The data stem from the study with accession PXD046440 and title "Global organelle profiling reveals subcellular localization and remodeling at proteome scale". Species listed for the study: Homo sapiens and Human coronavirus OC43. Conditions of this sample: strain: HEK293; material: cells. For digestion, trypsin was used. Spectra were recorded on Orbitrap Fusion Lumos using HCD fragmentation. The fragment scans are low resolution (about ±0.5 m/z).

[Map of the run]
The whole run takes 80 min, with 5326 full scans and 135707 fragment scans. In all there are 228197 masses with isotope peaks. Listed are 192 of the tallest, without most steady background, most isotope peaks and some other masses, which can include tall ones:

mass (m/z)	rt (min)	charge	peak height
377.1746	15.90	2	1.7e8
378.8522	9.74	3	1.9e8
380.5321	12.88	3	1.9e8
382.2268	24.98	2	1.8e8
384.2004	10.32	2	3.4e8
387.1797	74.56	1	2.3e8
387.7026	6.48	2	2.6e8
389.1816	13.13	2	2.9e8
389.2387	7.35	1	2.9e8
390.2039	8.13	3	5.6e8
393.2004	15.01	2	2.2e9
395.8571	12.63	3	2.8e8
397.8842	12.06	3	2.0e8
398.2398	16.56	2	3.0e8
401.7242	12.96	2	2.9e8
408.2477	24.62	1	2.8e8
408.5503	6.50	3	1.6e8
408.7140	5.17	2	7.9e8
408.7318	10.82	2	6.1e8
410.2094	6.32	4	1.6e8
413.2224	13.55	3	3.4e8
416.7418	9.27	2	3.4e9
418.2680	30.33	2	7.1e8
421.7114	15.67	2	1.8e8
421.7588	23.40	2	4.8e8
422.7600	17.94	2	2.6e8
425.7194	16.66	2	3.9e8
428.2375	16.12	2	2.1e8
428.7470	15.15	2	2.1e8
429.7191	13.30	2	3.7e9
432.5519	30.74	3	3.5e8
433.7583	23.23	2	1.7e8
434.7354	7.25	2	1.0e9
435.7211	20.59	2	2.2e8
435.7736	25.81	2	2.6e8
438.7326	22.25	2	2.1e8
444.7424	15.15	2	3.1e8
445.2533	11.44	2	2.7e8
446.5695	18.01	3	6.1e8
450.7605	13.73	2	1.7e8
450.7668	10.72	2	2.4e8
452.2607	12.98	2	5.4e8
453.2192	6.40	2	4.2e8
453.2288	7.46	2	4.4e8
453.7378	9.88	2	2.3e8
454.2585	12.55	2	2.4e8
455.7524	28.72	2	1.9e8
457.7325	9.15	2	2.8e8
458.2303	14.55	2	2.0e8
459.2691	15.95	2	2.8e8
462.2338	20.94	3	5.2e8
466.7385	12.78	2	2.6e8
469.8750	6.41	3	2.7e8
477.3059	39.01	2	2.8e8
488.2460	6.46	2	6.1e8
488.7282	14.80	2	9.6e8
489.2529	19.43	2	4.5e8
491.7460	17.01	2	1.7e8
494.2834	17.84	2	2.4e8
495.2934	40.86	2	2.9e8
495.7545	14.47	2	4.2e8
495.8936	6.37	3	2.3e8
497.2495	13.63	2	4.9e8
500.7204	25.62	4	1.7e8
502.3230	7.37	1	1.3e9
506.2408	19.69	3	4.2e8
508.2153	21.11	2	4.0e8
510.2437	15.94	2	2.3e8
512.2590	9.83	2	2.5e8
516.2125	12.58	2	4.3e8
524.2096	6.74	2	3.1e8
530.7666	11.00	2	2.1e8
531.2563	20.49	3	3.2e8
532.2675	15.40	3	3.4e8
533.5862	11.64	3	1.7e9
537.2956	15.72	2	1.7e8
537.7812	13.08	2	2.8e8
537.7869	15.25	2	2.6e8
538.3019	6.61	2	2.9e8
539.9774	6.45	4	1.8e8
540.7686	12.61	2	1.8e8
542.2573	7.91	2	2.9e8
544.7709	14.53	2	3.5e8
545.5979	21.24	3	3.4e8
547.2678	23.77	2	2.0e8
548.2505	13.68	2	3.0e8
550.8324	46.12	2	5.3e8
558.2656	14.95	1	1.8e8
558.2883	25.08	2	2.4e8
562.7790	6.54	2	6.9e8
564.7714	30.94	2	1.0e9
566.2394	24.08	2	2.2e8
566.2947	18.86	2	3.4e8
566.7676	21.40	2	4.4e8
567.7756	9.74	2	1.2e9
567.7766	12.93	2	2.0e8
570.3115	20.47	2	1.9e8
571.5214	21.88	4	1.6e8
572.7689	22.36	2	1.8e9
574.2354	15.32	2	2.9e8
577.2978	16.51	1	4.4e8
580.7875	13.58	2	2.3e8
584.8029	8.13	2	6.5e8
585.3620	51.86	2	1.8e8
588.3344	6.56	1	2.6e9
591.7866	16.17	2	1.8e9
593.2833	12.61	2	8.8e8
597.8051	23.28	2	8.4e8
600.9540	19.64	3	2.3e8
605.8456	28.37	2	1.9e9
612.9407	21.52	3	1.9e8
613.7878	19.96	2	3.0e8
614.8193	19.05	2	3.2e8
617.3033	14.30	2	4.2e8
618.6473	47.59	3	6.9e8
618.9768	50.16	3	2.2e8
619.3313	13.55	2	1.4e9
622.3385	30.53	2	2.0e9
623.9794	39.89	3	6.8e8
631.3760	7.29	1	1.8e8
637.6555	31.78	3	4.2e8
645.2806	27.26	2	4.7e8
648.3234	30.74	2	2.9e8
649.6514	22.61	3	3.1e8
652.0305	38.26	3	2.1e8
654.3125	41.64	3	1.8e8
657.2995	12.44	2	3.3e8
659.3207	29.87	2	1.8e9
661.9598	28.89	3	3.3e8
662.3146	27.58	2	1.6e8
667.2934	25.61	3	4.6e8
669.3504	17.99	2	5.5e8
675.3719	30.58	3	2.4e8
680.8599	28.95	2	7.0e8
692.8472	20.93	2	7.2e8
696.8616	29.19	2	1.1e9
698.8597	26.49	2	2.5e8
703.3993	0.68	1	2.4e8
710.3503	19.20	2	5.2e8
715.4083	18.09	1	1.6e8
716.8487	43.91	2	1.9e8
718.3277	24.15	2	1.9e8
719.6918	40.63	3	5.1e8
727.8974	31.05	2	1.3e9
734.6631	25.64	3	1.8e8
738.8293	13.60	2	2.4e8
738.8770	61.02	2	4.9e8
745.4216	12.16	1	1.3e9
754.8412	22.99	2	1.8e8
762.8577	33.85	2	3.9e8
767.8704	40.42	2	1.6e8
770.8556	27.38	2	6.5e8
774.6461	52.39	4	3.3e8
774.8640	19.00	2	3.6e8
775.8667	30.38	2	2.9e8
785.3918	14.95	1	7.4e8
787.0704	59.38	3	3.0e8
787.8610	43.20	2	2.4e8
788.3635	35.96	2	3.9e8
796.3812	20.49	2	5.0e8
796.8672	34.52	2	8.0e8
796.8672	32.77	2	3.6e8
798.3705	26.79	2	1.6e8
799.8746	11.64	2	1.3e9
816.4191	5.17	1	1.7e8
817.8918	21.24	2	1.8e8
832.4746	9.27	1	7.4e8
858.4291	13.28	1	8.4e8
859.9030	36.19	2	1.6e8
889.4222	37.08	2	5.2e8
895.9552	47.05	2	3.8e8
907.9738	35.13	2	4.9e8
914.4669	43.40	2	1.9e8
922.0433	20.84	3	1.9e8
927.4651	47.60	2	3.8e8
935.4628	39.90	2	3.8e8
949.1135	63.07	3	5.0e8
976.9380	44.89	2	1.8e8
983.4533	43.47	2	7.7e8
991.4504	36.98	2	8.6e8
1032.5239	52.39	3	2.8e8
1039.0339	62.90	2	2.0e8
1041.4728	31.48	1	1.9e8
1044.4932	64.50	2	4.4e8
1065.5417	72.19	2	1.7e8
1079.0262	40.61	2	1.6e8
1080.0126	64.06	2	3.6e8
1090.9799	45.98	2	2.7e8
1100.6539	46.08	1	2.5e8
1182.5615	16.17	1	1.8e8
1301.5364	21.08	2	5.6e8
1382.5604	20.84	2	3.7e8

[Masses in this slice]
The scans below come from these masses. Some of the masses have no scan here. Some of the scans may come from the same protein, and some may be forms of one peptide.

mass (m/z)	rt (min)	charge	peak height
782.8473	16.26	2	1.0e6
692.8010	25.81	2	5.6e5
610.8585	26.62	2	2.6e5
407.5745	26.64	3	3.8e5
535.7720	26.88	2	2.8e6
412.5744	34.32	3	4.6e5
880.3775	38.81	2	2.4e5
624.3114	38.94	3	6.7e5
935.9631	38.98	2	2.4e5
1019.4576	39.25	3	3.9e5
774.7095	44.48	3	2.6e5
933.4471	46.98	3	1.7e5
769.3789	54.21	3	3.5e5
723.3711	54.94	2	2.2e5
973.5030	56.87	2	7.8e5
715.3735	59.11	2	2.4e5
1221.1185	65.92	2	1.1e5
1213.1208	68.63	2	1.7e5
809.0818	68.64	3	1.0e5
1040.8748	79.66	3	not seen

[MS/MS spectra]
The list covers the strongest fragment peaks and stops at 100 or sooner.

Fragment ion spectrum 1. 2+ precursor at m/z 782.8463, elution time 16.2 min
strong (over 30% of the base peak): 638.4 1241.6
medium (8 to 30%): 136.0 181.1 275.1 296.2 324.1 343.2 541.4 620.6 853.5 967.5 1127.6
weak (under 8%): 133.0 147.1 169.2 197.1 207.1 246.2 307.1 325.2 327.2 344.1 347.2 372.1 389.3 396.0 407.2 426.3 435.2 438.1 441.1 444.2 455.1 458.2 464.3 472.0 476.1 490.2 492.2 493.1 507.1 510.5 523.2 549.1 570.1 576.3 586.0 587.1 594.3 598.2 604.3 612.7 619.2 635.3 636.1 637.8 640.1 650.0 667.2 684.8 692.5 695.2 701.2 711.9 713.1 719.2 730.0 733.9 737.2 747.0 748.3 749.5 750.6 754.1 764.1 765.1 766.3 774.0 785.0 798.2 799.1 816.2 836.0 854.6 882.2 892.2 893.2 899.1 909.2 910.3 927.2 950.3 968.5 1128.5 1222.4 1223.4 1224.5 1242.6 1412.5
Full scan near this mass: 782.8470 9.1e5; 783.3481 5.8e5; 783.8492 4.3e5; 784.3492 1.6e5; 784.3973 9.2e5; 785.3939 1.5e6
Peak annotations:
147.1,y_1
343.2,y_3
444.2,y_4
541.4,y_5
638.4,y_6
766.3,y_7
853.5,y_8
967.5,y_9
1127.6,y_10
1241.6,y_11
324.1,b_2
438.1,b_3
598.2,b_4
799.1,b_6
927.2,b_7
748.3,y_7-H2O
749.5,y_7-NH3
1224.5,y_11-NH3
307.1,b_2-NH3
910.3,b_7-NH3
296.2,a_2
774.0,prec-H2O^2
750.6,y_7-NH3+i
854.6,y_8+i
968.5,y_9+i
1128.5,y_10+i
1242.6,y_11+i
Plausible peptides:
1. YC(+57.02)NC(+57.02)NSQPPTPVK (confidence 0.99)

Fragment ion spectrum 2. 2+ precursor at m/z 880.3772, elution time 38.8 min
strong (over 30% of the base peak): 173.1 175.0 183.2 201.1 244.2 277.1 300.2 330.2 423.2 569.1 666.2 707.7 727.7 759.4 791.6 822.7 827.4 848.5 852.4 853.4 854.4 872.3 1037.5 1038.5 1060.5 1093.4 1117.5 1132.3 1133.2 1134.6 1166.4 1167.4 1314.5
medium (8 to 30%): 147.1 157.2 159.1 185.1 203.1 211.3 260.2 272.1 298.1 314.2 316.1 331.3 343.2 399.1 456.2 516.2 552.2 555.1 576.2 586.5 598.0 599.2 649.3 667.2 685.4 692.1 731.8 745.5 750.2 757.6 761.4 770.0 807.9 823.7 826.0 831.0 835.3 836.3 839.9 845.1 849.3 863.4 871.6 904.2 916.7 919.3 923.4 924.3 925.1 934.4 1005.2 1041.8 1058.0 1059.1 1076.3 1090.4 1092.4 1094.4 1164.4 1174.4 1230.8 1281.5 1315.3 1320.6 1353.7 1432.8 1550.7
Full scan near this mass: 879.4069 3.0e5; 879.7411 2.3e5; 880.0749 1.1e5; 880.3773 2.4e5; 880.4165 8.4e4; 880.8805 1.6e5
Peak annotations:
147.1,y_1
260.2,y_2
423.2,y_3
552.2,y_4
666.2,y_5
852.4,y_6
923.4,y_7
1037.5,y_8
1166.4,y_9
649.3,y_5-NH3
300.2,b_3-H2O
576.2,b_5-H2O
1076.3,b_9-H2O
871.6,prec-H2O^2
159.1,W immonium
667.2,y_5+i
924.3,y_7+i
Plausible peptides:
1. ESTEM(+15.99)ENAWNEYLK (confidence 0.90)

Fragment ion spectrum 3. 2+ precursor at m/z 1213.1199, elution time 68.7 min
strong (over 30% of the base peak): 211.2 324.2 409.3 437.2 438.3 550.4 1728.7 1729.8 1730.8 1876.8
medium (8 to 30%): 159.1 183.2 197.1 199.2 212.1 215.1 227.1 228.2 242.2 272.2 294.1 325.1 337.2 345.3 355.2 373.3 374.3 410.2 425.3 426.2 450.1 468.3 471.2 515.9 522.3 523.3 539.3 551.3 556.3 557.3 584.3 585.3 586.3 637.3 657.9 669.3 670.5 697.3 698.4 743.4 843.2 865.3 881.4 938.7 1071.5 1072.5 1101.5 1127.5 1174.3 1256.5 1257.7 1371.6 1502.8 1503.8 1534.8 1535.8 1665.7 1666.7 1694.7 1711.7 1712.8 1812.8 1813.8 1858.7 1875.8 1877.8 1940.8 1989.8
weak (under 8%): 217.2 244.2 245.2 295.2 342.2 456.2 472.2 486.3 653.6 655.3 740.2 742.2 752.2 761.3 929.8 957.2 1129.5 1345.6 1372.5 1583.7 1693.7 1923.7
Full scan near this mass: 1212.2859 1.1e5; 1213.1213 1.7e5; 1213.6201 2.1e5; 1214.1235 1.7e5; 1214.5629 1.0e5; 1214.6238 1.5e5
Peak annotations:
294.1,y_2
425.3,y_3
556.3,y_4
655.3,y_5
742.2,y_6
957.2,y_8
1071.5,y_9
1502.8,y_13
1728.7,y_15
1875.8,y_16
938.7,y_16^2
211.2,b_2
324.2,b_3
437.2,b_4
550.4,b_5
697.3,b_6
539.3,y_4-NH3
637.3,y_5-H2O
1711.7,y_15-NH3
1665.7,b_15-H2O
183.2,a_2
409.3,a_4
522.3,a_5
557.3,y_4+i
1666.7,b_15-H2O+i
Plausible peptides:
1. LPILIFPEGTC(+57.02)INNTSVMMFK (confidence 0.99)

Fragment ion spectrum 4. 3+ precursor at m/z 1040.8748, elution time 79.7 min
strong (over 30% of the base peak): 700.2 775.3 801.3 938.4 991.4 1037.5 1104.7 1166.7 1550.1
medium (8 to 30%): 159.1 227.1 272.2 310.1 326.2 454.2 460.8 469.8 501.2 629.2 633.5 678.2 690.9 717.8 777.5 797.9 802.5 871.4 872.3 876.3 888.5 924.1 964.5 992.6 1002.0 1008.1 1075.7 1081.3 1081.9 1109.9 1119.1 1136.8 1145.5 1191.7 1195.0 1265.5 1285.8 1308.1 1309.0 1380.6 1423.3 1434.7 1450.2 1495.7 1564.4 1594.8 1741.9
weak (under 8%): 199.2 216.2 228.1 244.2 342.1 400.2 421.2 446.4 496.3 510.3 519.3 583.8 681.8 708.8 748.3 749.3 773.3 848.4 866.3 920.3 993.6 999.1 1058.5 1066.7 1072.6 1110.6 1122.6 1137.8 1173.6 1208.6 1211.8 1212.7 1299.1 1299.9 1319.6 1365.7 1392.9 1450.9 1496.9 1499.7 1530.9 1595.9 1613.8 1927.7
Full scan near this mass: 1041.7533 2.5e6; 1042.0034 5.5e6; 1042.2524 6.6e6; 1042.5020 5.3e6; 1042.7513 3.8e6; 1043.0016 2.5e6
Peak annotations: none
Plausible peptides: no confident match

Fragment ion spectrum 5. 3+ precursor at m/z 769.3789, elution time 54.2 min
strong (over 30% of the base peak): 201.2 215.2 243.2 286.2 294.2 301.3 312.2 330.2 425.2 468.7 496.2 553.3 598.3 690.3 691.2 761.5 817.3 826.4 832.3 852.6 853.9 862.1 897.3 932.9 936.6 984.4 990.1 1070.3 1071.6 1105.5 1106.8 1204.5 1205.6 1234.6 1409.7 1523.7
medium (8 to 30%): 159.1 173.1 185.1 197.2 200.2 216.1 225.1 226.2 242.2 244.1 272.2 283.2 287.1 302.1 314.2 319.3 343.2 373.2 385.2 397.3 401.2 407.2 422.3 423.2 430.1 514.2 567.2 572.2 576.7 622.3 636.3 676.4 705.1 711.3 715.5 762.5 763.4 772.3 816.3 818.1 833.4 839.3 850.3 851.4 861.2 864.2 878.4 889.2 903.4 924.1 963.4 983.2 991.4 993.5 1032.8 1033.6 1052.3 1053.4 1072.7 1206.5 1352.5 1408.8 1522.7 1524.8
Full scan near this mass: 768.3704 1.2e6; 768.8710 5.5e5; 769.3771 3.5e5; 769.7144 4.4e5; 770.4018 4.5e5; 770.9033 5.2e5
Peak annotations:
294.2,y_2
422.3,y_4
553.3,y_5
690.3,y_6
761.5,y_7
832.3,y_8
903.4,y_9
1105.5,y_11
1204.5,y_12
676.4,y_13^2
1408.8,y_14
705.1,y_14^2
1522.7,y_15
897.3,y_18^2
598.3,y_18^3
622.3,y_19^3
1032.8,y_21^2
243.2,b_2
330.2,b_3
514.2,b_5
225.1,b_2-H2O
312.2,b_3-H2O
425.2,b_4-H2O
215.2,a_2
762.5,y_7+i
833.4,y_8+i
1205.6,y_12+i
1409.7,y_14+i
Plausible peptides:
1. ELSLAAAQNGFVDSAAAHMGAFK (confidence 0.99)

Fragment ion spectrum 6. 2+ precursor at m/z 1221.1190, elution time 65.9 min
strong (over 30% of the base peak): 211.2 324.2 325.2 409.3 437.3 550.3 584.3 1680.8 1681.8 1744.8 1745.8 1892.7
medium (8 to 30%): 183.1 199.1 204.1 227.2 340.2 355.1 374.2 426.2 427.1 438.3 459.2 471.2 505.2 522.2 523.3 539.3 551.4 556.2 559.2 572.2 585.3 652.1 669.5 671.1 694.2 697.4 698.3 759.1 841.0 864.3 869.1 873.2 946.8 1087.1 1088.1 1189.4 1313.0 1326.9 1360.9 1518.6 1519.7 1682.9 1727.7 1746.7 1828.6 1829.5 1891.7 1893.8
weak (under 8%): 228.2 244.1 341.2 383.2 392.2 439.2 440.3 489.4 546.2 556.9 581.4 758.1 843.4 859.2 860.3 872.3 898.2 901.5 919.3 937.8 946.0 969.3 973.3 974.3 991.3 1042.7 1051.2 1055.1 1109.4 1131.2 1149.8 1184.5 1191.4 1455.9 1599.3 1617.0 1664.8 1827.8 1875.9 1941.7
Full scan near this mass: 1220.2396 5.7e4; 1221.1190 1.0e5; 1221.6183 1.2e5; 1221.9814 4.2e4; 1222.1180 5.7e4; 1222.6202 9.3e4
Compared with scan 3, this peptide measures about 16.00 Da heavier. Shared peaks include that scan's b_2, b_3, b_4, b_5 and b_6. Shifted by that mass: that scan's y_4 to 572.2, y_13 to 1518.6, y_15 to 1744.8, y_16 to 1891.7.
Peak annotations:
572.2,y_4
1518.6,y_13
1744.8,y_15
1891.7,y_16
211.2,b_2
324.2,b_3
437.3,b_4
550.3,b_5
697.4,b_6
1727.7,y_15-NH3
183.1,a_2
409.3,a_4
669.5,a_6
438.3,b_4+i
551.4,b_5+i
1519.7,y_13+i
Plausible peptides:
1. LPILIFPEGTC(+57.02)INNTSVM(+15.99)MFK (confidence 0.55)
2. LPILIFPEGTC(+57.02)INNTSVMM(+15.99)FK (confidence 0.40)
The doubt is over which residue is modified.

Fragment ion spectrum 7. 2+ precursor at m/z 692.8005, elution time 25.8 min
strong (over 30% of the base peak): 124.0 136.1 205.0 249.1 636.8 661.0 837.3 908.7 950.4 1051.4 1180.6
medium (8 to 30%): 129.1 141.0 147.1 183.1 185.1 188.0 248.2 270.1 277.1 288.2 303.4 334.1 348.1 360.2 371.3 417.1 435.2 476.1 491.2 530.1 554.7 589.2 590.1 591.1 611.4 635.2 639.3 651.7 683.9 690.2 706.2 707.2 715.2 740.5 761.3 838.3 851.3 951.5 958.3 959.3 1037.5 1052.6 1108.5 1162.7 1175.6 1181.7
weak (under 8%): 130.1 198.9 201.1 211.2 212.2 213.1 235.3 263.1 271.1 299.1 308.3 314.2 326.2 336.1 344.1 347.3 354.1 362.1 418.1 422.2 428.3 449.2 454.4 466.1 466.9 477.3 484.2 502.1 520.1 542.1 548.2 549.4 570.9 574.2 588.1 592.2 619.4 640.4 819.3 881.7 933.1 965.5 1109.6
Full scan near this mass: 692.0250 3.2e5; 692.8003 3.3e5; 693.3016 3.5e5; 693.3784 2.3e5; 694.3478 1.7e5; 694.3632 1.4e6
Peak annotations:
147.1,y_1
248.2,y_2
347.3,y_3
591.1,y_5
706.2,y_6
837.3,y_7
950.4,y_8
1051.4,y_9
1180.6,y_10
205.0,b_2
334.1,b_3
435.2,b_4
548.2,b_5
129.1,y_1-H2O
574.2,y_5-NH3
819.3,y_7-H2O
417.1,b_4-H2O
530.1,b_5-H2O
476.1,y_4 or y_8^2
683.9,prec-H2O^2
418.1,b_4-H2O+i
592.2,y_5+i
707.2,y_6+i
838.3,y_7+i
951.5,y_8+i
1052.6,y_9+i
1181.7,y_10+i
Plausible peptides:
1. GM(+15.99)ETIMDDEVTK (confidence 0.99)

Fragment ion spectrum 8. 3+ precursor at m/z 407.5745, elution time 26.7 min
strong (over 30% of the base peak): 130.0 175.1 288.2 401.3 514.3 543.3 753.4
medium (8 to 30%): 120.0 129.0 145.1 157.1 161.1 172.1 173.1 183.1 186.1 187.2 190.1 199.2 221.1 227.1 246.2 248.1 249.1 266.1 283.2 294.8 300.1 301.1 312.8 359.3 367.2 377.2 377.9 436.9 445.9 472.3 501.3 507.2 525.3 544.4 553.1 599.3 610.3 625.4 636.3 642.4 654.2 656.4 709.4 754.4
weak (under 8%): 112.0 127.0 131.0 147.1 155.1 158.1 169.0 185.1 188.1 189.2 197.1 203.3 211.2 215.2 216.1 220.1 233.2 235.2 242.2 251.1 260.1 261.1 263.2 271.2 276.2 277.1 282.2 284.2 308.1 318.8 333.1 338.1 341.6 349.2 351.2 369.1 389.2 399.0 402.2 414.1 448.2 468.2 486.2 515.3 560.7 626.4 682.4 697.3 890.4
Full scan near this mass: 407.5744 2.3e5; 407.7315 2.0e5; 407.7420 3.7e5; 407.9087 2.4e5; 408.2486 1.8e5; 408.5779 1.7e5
Peak annotations:
175.1,y_1
246.2,y_2
359.3,y_3
472.3,y_4
543.3,y_5
656.4,y_6
753.4,y_7
377.2,y_7^2
445.9,y_8^2
468.2,b_4
283.2,b_5^2
185.1,b_2-H2O
544.4,y_5+i
754.4,y_7+i
Plausible peptides:
1. TTQHPLALLAR (confidence 0.99)

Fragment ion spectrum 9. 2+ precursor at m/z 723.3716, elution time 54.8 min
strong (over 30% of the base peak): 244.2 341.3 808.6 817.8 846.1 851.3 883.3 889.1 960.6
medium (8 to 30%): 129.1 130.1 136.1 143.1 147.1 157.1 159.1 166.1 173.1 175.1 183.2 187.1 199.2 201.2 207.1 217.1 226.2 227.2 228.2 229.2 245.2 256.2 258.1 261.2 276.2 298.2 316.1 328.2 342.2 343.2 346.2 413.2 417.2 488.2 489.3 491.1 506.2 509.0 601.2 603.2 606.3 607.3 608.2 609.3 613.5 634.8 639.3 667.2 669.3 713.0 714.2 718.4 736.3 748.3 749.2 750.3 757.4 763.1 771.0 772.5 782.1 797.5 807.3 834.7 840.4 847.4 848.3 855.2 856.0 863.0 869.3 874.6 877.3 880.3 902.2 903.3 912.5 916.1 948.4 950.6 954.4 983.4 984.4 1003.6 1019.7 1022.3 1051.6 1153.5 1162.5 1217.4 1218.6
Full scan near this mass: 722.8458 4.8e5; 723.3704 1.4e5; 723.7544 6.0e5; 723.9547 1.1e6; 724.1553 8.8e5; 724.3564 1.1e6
Peak annotations:
147.1,y_1
506.2,y_4
669.3,y_5
869.3,y_7
983.4,y_8
1217.4,y_10
316.1,b_3
129.1,y_1-H2O
341.3,y_3-H2O
488.2,y_4-H2O
298.2,b_3-H2O
201.2,a_2
229.2,b_2 or y_2-NH3
136.1,Y immonium
984.4,y_8+i
Plausible peptides:
1. IDSFNSLYM(+15.99)LVK (confidence 0.99)

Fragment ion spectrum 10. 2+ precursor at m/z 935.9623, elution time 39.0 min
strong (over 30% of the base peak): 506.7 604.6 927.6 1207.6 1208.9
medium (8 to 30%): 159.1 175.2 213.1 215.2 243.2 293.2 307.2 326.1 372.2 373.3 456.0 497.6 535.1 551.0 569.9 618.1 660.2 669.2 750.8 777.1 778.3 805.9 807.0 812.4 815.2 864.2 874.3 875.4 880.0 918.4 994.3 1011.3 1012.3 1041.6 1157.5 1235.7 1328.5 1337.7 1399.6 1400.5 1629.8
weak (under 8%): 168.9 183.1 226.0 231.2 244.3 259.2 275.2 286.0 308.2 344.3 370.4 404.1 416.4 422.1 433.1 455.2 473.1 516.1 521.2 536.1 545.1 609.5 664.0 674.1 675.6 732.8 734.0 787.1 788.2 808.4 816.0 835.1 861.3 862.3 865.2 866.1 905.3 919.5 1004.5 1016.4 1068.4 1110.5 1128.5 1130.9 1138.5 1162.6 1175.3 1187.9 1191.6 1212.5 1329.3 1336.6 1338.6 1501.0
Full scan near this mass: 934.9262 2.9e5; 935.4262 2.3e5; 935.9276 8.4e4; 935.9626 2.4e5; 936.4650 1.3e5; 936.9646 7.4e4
Peak annotations:
175.2,y_1
416.4,y_3
545.1,y_4
674.1,y_5
874.3,y_7
1011.3,y_8
506.7,y_8^2
1110.5,y_9
1207.6,y_10
604.6,y_10^2
1336.6,y_11
750.8,y_12^2
243.2,b_2
372.2,b_3
535.1,b_4
286.0,y_2-NH3
805.9,y_13-H2O^2
215.2,a_2
344.3,a_3
Plausible peptides:
1. IEEYEPVHSLEELQR (confidence 0.99)

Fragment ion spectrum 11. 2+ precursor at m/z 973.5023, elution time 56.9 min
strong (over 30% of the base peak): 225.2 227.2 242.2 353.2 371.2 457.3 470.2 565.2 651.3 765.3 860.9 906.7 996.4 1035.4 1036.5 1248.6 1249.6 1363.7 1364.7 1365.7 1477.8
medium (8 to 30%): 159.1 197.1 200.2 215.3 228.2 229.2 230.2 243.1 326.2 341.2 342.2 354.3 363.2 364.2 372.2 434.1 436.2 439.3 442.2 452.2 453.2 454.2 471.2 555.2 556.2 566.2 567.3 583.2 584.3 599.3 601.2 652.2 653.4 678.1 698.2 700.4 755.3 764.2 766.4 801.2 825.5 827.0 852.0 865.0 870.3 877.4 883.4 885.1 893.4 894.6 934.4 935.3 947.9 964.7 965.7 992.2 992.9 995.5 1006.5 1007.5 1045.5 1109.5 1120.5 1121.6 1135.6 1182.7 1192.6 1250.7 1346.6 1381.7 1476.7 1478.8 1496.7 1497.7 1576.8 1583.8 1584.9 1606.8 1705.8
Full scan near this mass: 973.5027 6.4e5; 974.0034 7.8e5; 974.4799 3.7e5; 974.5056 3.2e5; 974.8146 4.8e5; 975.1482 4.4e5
Peak annotations:
363.2,y_3
434.1,y_4
565.2,y_5
765.3,y_7
893.4,y_8
1006.5,y_9
1120.5,y_10
1248.6,y_12
1476.7,y_14
243.1,b_2
371.2,b_3
470.2,b_4
583.2,b_5
698.2,b_6
755.3,b_7
1381.7,b_13
1583.8,b_15
1346.6,y_13-NH3
353.2,b_3-H2O
452.2,b_4-H2O
1035.4,b_10-H2O
1036.5,b_10-NH3
1364.7,b_13-NH3
442.2,a_4
555.2,a_5
1363.7,y_13 or b_13-H2O
964.7,prec-H2O^2
354.3,b_3-H2O+i
372.2,b_3+i
766.4,y_7+i
1365.7,b_13-NH3+i
1584.9,b_15+i
Plausible peptides:
1. ELQVLDGANIQSIMASEK (confidence 0.99)

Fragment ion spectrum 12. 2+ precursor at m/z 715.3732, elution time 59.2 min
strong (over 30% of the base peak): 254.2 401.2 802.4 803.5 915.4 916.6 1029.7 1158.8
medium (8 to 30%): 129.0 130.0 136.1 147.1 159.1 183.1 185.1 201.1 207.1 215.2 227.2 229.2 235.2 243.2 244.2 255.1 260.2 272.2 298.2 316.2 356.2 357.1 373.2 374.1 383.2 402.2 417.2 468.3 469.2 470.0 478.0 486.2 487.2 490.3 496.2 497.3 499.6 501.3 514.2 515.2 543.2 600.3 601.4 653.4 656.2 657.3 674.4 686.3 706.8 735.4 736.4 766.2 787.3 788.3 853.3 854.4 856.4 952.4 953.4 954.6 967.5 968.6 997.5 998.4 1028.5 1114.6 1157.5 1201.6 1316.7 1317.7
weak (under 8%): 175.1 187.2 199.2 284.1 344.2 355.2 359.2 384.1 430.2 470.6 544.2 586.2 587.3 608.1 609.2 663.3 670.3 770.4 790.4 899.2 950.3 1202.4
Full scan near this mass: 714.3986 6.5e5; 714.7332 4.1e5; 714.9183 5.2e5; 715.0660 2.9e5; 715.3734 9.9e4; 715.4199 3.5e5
Compared with scan 9, the neutral mass is about 16.00 Da lighter. Recurring here: that scan's b_3 and y_1. Shifted by that mass: that scan's y_4 to 490.3, y_5 to 653.4, y_7 to 853.3, y_8 to 967.5, y_10 to 1201.6.
Peak annotations:
147.1,y_1
359.2,y_3
490.3,y_4
653.4,y_5
853.3,y_7
967.5,y_8
1114.6,y_9
1201.6,y_10
1316.7,y_11
316.2,b_3
130.0,y_1-NH3
201.1,a_2
229.2,b_2 or y_2-NH3
136.1,Y immonium
854.4,y_7+i
968.6,y_8+i
1202.4,y_10+i
1317.7,y_11+i
Plausible peptides:
1. IDSFNSLYMLVK (confidence 0.90)

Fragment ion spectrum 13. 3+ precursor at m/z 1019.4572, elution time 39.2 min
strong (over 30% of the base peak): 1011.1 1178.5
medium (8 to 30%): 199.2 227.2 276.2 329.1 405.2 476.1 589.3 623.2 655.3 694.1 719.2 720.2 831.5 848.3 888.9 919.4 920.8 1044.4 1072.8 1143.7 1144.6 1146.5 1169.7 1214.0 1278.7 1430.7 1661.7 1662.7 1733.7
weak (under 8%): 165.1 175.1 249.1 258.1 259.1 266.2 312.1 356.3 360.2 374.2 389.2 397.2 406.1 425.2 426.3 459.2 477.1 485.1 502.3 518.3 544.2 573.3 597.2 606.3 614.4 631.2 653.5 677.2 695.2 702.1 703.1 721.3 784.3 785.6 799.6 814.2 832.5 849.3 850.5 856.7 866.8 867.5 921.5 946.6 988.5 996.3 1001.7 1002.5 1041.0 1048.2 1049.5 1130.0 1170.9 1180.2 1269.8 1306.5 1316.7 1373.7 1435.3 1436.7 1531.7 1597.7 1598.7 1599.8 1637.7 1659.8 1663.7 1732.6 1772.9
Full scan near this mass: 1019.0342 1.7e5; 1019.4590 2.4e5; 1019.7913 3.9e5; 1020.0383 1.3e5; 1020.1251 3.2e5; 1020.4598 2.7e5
Peak annotations:
175.1,y_1
312.1,y_2
459.2,y_3
719.2,y_5
360.2,y_5^2
848.3,y_6
919.4,y_7
589.3,y_9^2
1306.5,y_10
1661.7,y_13
831.5,y_13^2
1732.6,y_14
1044.4,y_18^2
1072.8,y_19^2
1178.5,y_21^2
1214.0,y_22^2
227.2,b_2
374.2,b_3
502.3,b_4
1169.7,b_22^2
356.3,b_3-H2O
614.4,b_5-NH3
1049.5,b_10-H2O
199.2,a_2
720.2,y_5+i
849.3,y_6+i
Plausible peptides:
1. ILFQEAPNGPGAEAPEEEEEAEPYM(+15.99)HR (confidence 0.99)

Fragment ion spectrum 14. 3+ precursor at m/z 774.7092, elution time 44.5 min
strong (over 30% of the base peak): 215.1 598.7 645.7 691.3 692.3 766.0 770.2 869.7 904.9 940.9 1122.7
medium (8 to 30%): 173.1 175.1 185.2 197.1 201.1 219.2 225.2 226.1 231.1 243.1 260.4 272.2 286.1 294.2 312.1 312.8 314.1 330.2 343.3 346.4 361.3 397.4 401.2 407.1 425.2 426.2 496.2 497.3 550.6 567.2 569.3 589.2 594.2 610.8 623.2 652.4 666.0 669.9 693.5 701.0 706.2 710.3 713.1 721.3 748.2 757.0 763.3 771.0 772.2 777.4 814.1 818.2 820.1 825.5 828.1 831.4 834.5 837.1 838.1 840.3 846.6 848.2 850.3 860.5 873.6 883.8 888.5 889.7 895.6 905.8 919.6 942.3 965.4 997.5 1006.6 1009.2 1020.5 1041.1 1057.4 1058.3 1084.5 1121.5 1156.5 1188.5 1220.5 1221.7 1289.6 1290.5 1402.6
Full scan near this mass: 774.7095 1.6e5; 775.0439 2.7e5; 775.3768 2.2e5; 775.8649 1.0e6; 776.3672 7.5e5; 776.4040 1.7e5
Against scan 5, the neutral mass is about 15.99 Da heavier. The peaks in common include scan 5's b_2, b_3 and y_2. Moved by the same mass: scan 5's y_5 to 569.3, y_6 to 706.2, y_7 to 777.4, y_8 to 848.2, y_9 to 919.6.
Peak annotations:
294.2,y_2
569.3,y_5
706.2,y_6
777.4,y_7
848.2,y_8
919.6,y_9
1121.5,y_11
1220.5,y_12
610.8,y_12^2
713.1,y_14^2
770.2,y_15^2
869.7,y_17^2
904.9,y_18^2
940.9,y_19^2
243.1,b_2
330.2,b_3
225.2,b_2-H2O
312.1,b_3-H2O
496.2,b_5-H2O
567.2,b_6-H2O
215.1,a_2
1221.7,y_12+i
Plausible peptides:
1. ELSLAAAQNGFVDSAAAHM(+15.99)GAFK (confidence 0.99)

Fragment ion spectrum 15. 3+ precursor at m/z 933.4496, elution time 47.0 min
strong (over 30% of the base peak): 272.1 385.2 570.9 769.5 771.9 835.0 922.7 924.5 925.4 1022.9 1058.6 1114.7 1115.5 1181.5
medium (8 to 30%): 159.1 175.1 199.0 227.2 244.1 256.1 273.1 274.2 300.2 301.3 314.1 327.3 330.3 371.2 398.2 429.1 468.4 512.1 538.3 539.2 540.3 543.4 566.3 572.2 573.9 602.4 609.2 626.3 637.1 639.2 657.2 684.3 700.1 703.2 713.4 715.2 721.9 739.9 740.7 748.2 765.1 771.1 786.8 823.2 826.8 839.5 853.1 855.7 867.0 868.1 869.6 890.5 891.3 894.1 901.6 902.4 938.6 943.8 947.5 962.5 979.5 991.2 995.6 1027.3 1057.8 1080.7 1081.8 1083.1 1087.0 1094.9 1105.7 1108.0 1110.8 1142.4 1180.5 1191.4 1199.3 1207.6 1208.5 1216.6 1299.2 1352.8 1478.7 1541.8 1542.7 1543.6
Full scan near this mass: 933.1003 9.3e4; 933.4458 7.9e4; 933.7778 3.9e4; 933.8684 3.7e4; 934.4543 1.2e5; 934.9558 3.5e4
Peak annotations:
244.1,y_2
301.3,y_3
748.2,y_7
1216.6,y_11
1541.8,y_14
922.7,y_17^2
1022.9,y_19^2
1114.7,y_21^2
1207.6,y_22^2
272.1,b_3
385.2,b_4
684.3,b_6
925.4,b_17^2
227.2,y_2-NH3
835.0,y_15^2 or y_8
159.1,W immonium
1542.7,y_14+i
Plausible peptides:
1. AAEIWIASLSSQPIDHEDSTM(+15.99)QAGPK (confidence 0.99)

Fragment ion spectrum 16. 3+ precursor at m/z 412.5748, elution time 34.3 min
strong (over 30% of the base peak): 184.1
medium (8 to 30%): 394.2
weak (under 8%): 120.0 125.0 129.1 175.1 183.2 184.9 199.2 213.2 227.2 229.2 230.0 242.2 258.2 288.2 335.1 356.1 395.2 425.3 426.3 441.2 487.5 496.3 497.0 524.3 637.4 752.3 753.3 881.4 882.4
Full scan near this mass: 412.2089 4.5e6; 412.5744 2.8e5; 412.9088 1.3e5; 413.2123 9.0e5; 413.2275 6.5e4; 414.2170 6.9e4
Peak annotations:
175.1,y_1
288.2,y_2
425.3,y_3
524.3,y_4
637.4,y_5
752.3,y_6
881.4,y_7
496.3,y_8-H2O^2
199.2,a_2
426.3,y_3+i
753.3,y_6+i
882.4,y_7+i
Plausible peptides:
1. LLQEDLVHIR (confidence 0.99)

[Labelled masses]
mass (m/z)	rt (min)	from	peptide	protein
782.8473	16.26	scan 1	YC(+57.02)NC(+57.02)NSQPPTPVK	PACS2
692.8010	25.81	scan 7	GM(+15.99)ETIMDDEVTK	GPAT4
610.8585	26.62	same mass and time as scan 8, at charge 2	TTQHPLALLAR	TAOK2
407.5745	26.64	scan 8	TTQHPLALLAR	TAOK2
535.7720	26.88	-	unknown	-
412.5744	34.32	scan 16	LLQEDLVHIR	PLEKHA7
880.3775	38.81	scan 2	ESTEM(+15.99)ENAWNEYLK	PLEKHA7
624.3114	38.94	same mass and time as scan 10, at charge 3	IEEYEPVHSLEELQR	CEMIP2
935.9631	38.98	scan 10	IEEYEPVHSLEELQR	CEMIP2
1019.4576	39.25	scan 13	ILFQEAPNGPGAEAPEEEEEAEPYM(+15.99)HR	TAOK2
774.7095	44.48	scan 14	ELSLAAAQNGFVDSAAAHM(+15.99)GAFK	ZIC2
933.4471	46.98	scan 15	AAEIWIASLSSQPIDHEDSTM(+15.99)QAGPK	PACS2
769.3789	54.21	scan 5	ELSLAAAQNGFVDSAAAHMGAFK	ZIC2
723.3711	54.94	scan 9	IDSFNSLYM(+15.99)LVK	EXOC1
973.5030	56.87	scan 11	ELQVLDGANIQSIMASEK	EXOC1
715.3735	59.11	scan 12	IDSFNSLYMLVK	EXOC1
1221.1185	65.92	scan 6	LPILIFPEGTC(+57.02)INNTSVM(+15.99)MFK (site uncertain)	GPAT4 (or a close relative)
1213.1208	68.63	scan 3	LPILIFPEGTC(+57.02)INNTSVMMFK	GPAT4 (or a close relative)
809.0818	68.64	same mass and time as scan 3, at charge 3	LPILIFPEGTC(+57.02)INNTSVMMFK	GPAT4 (or a close relative)
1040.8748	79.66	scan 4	unknown	-

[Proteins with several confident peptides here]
- Scans 1 and 15: 2 peptides of Phosphofurin acidic cluster sorting protein 2 (PACS2, Q86VP3). These scans cover residues 166-191 and 538-550 of its 889 residues.
- Scans 2 and 16: 2 peptides of Pleckstrin homology domain-containing family A member 7 (PLEKHA7, Q6IQ23). These scans cover residues 752-761 and 767-780 of its 1121 residues.
- Scans 3, 6 and 7: 2 peptides of Glycerol-3-phosphate acyltransferase 4 (GPAT4, Q86UL3). These scans cover residues 122-133 and 315-335 of its 456 residues. 1 of the peptides could also come from a close relative.
- Scans 8 and 13: 2 peptides of Serine/threonine-protein kinase TAO2 (TAOK2, Q9UL54). These scans cover residues 315-341 and 1139-1149 of its 1235 residues.
- Scans 9, 11 and 12: 2 peptides of Exocyst complex component 1 (EXOC1, Q9NV70). These scans cover residues 195-212 and 604-615 of its 894 residues.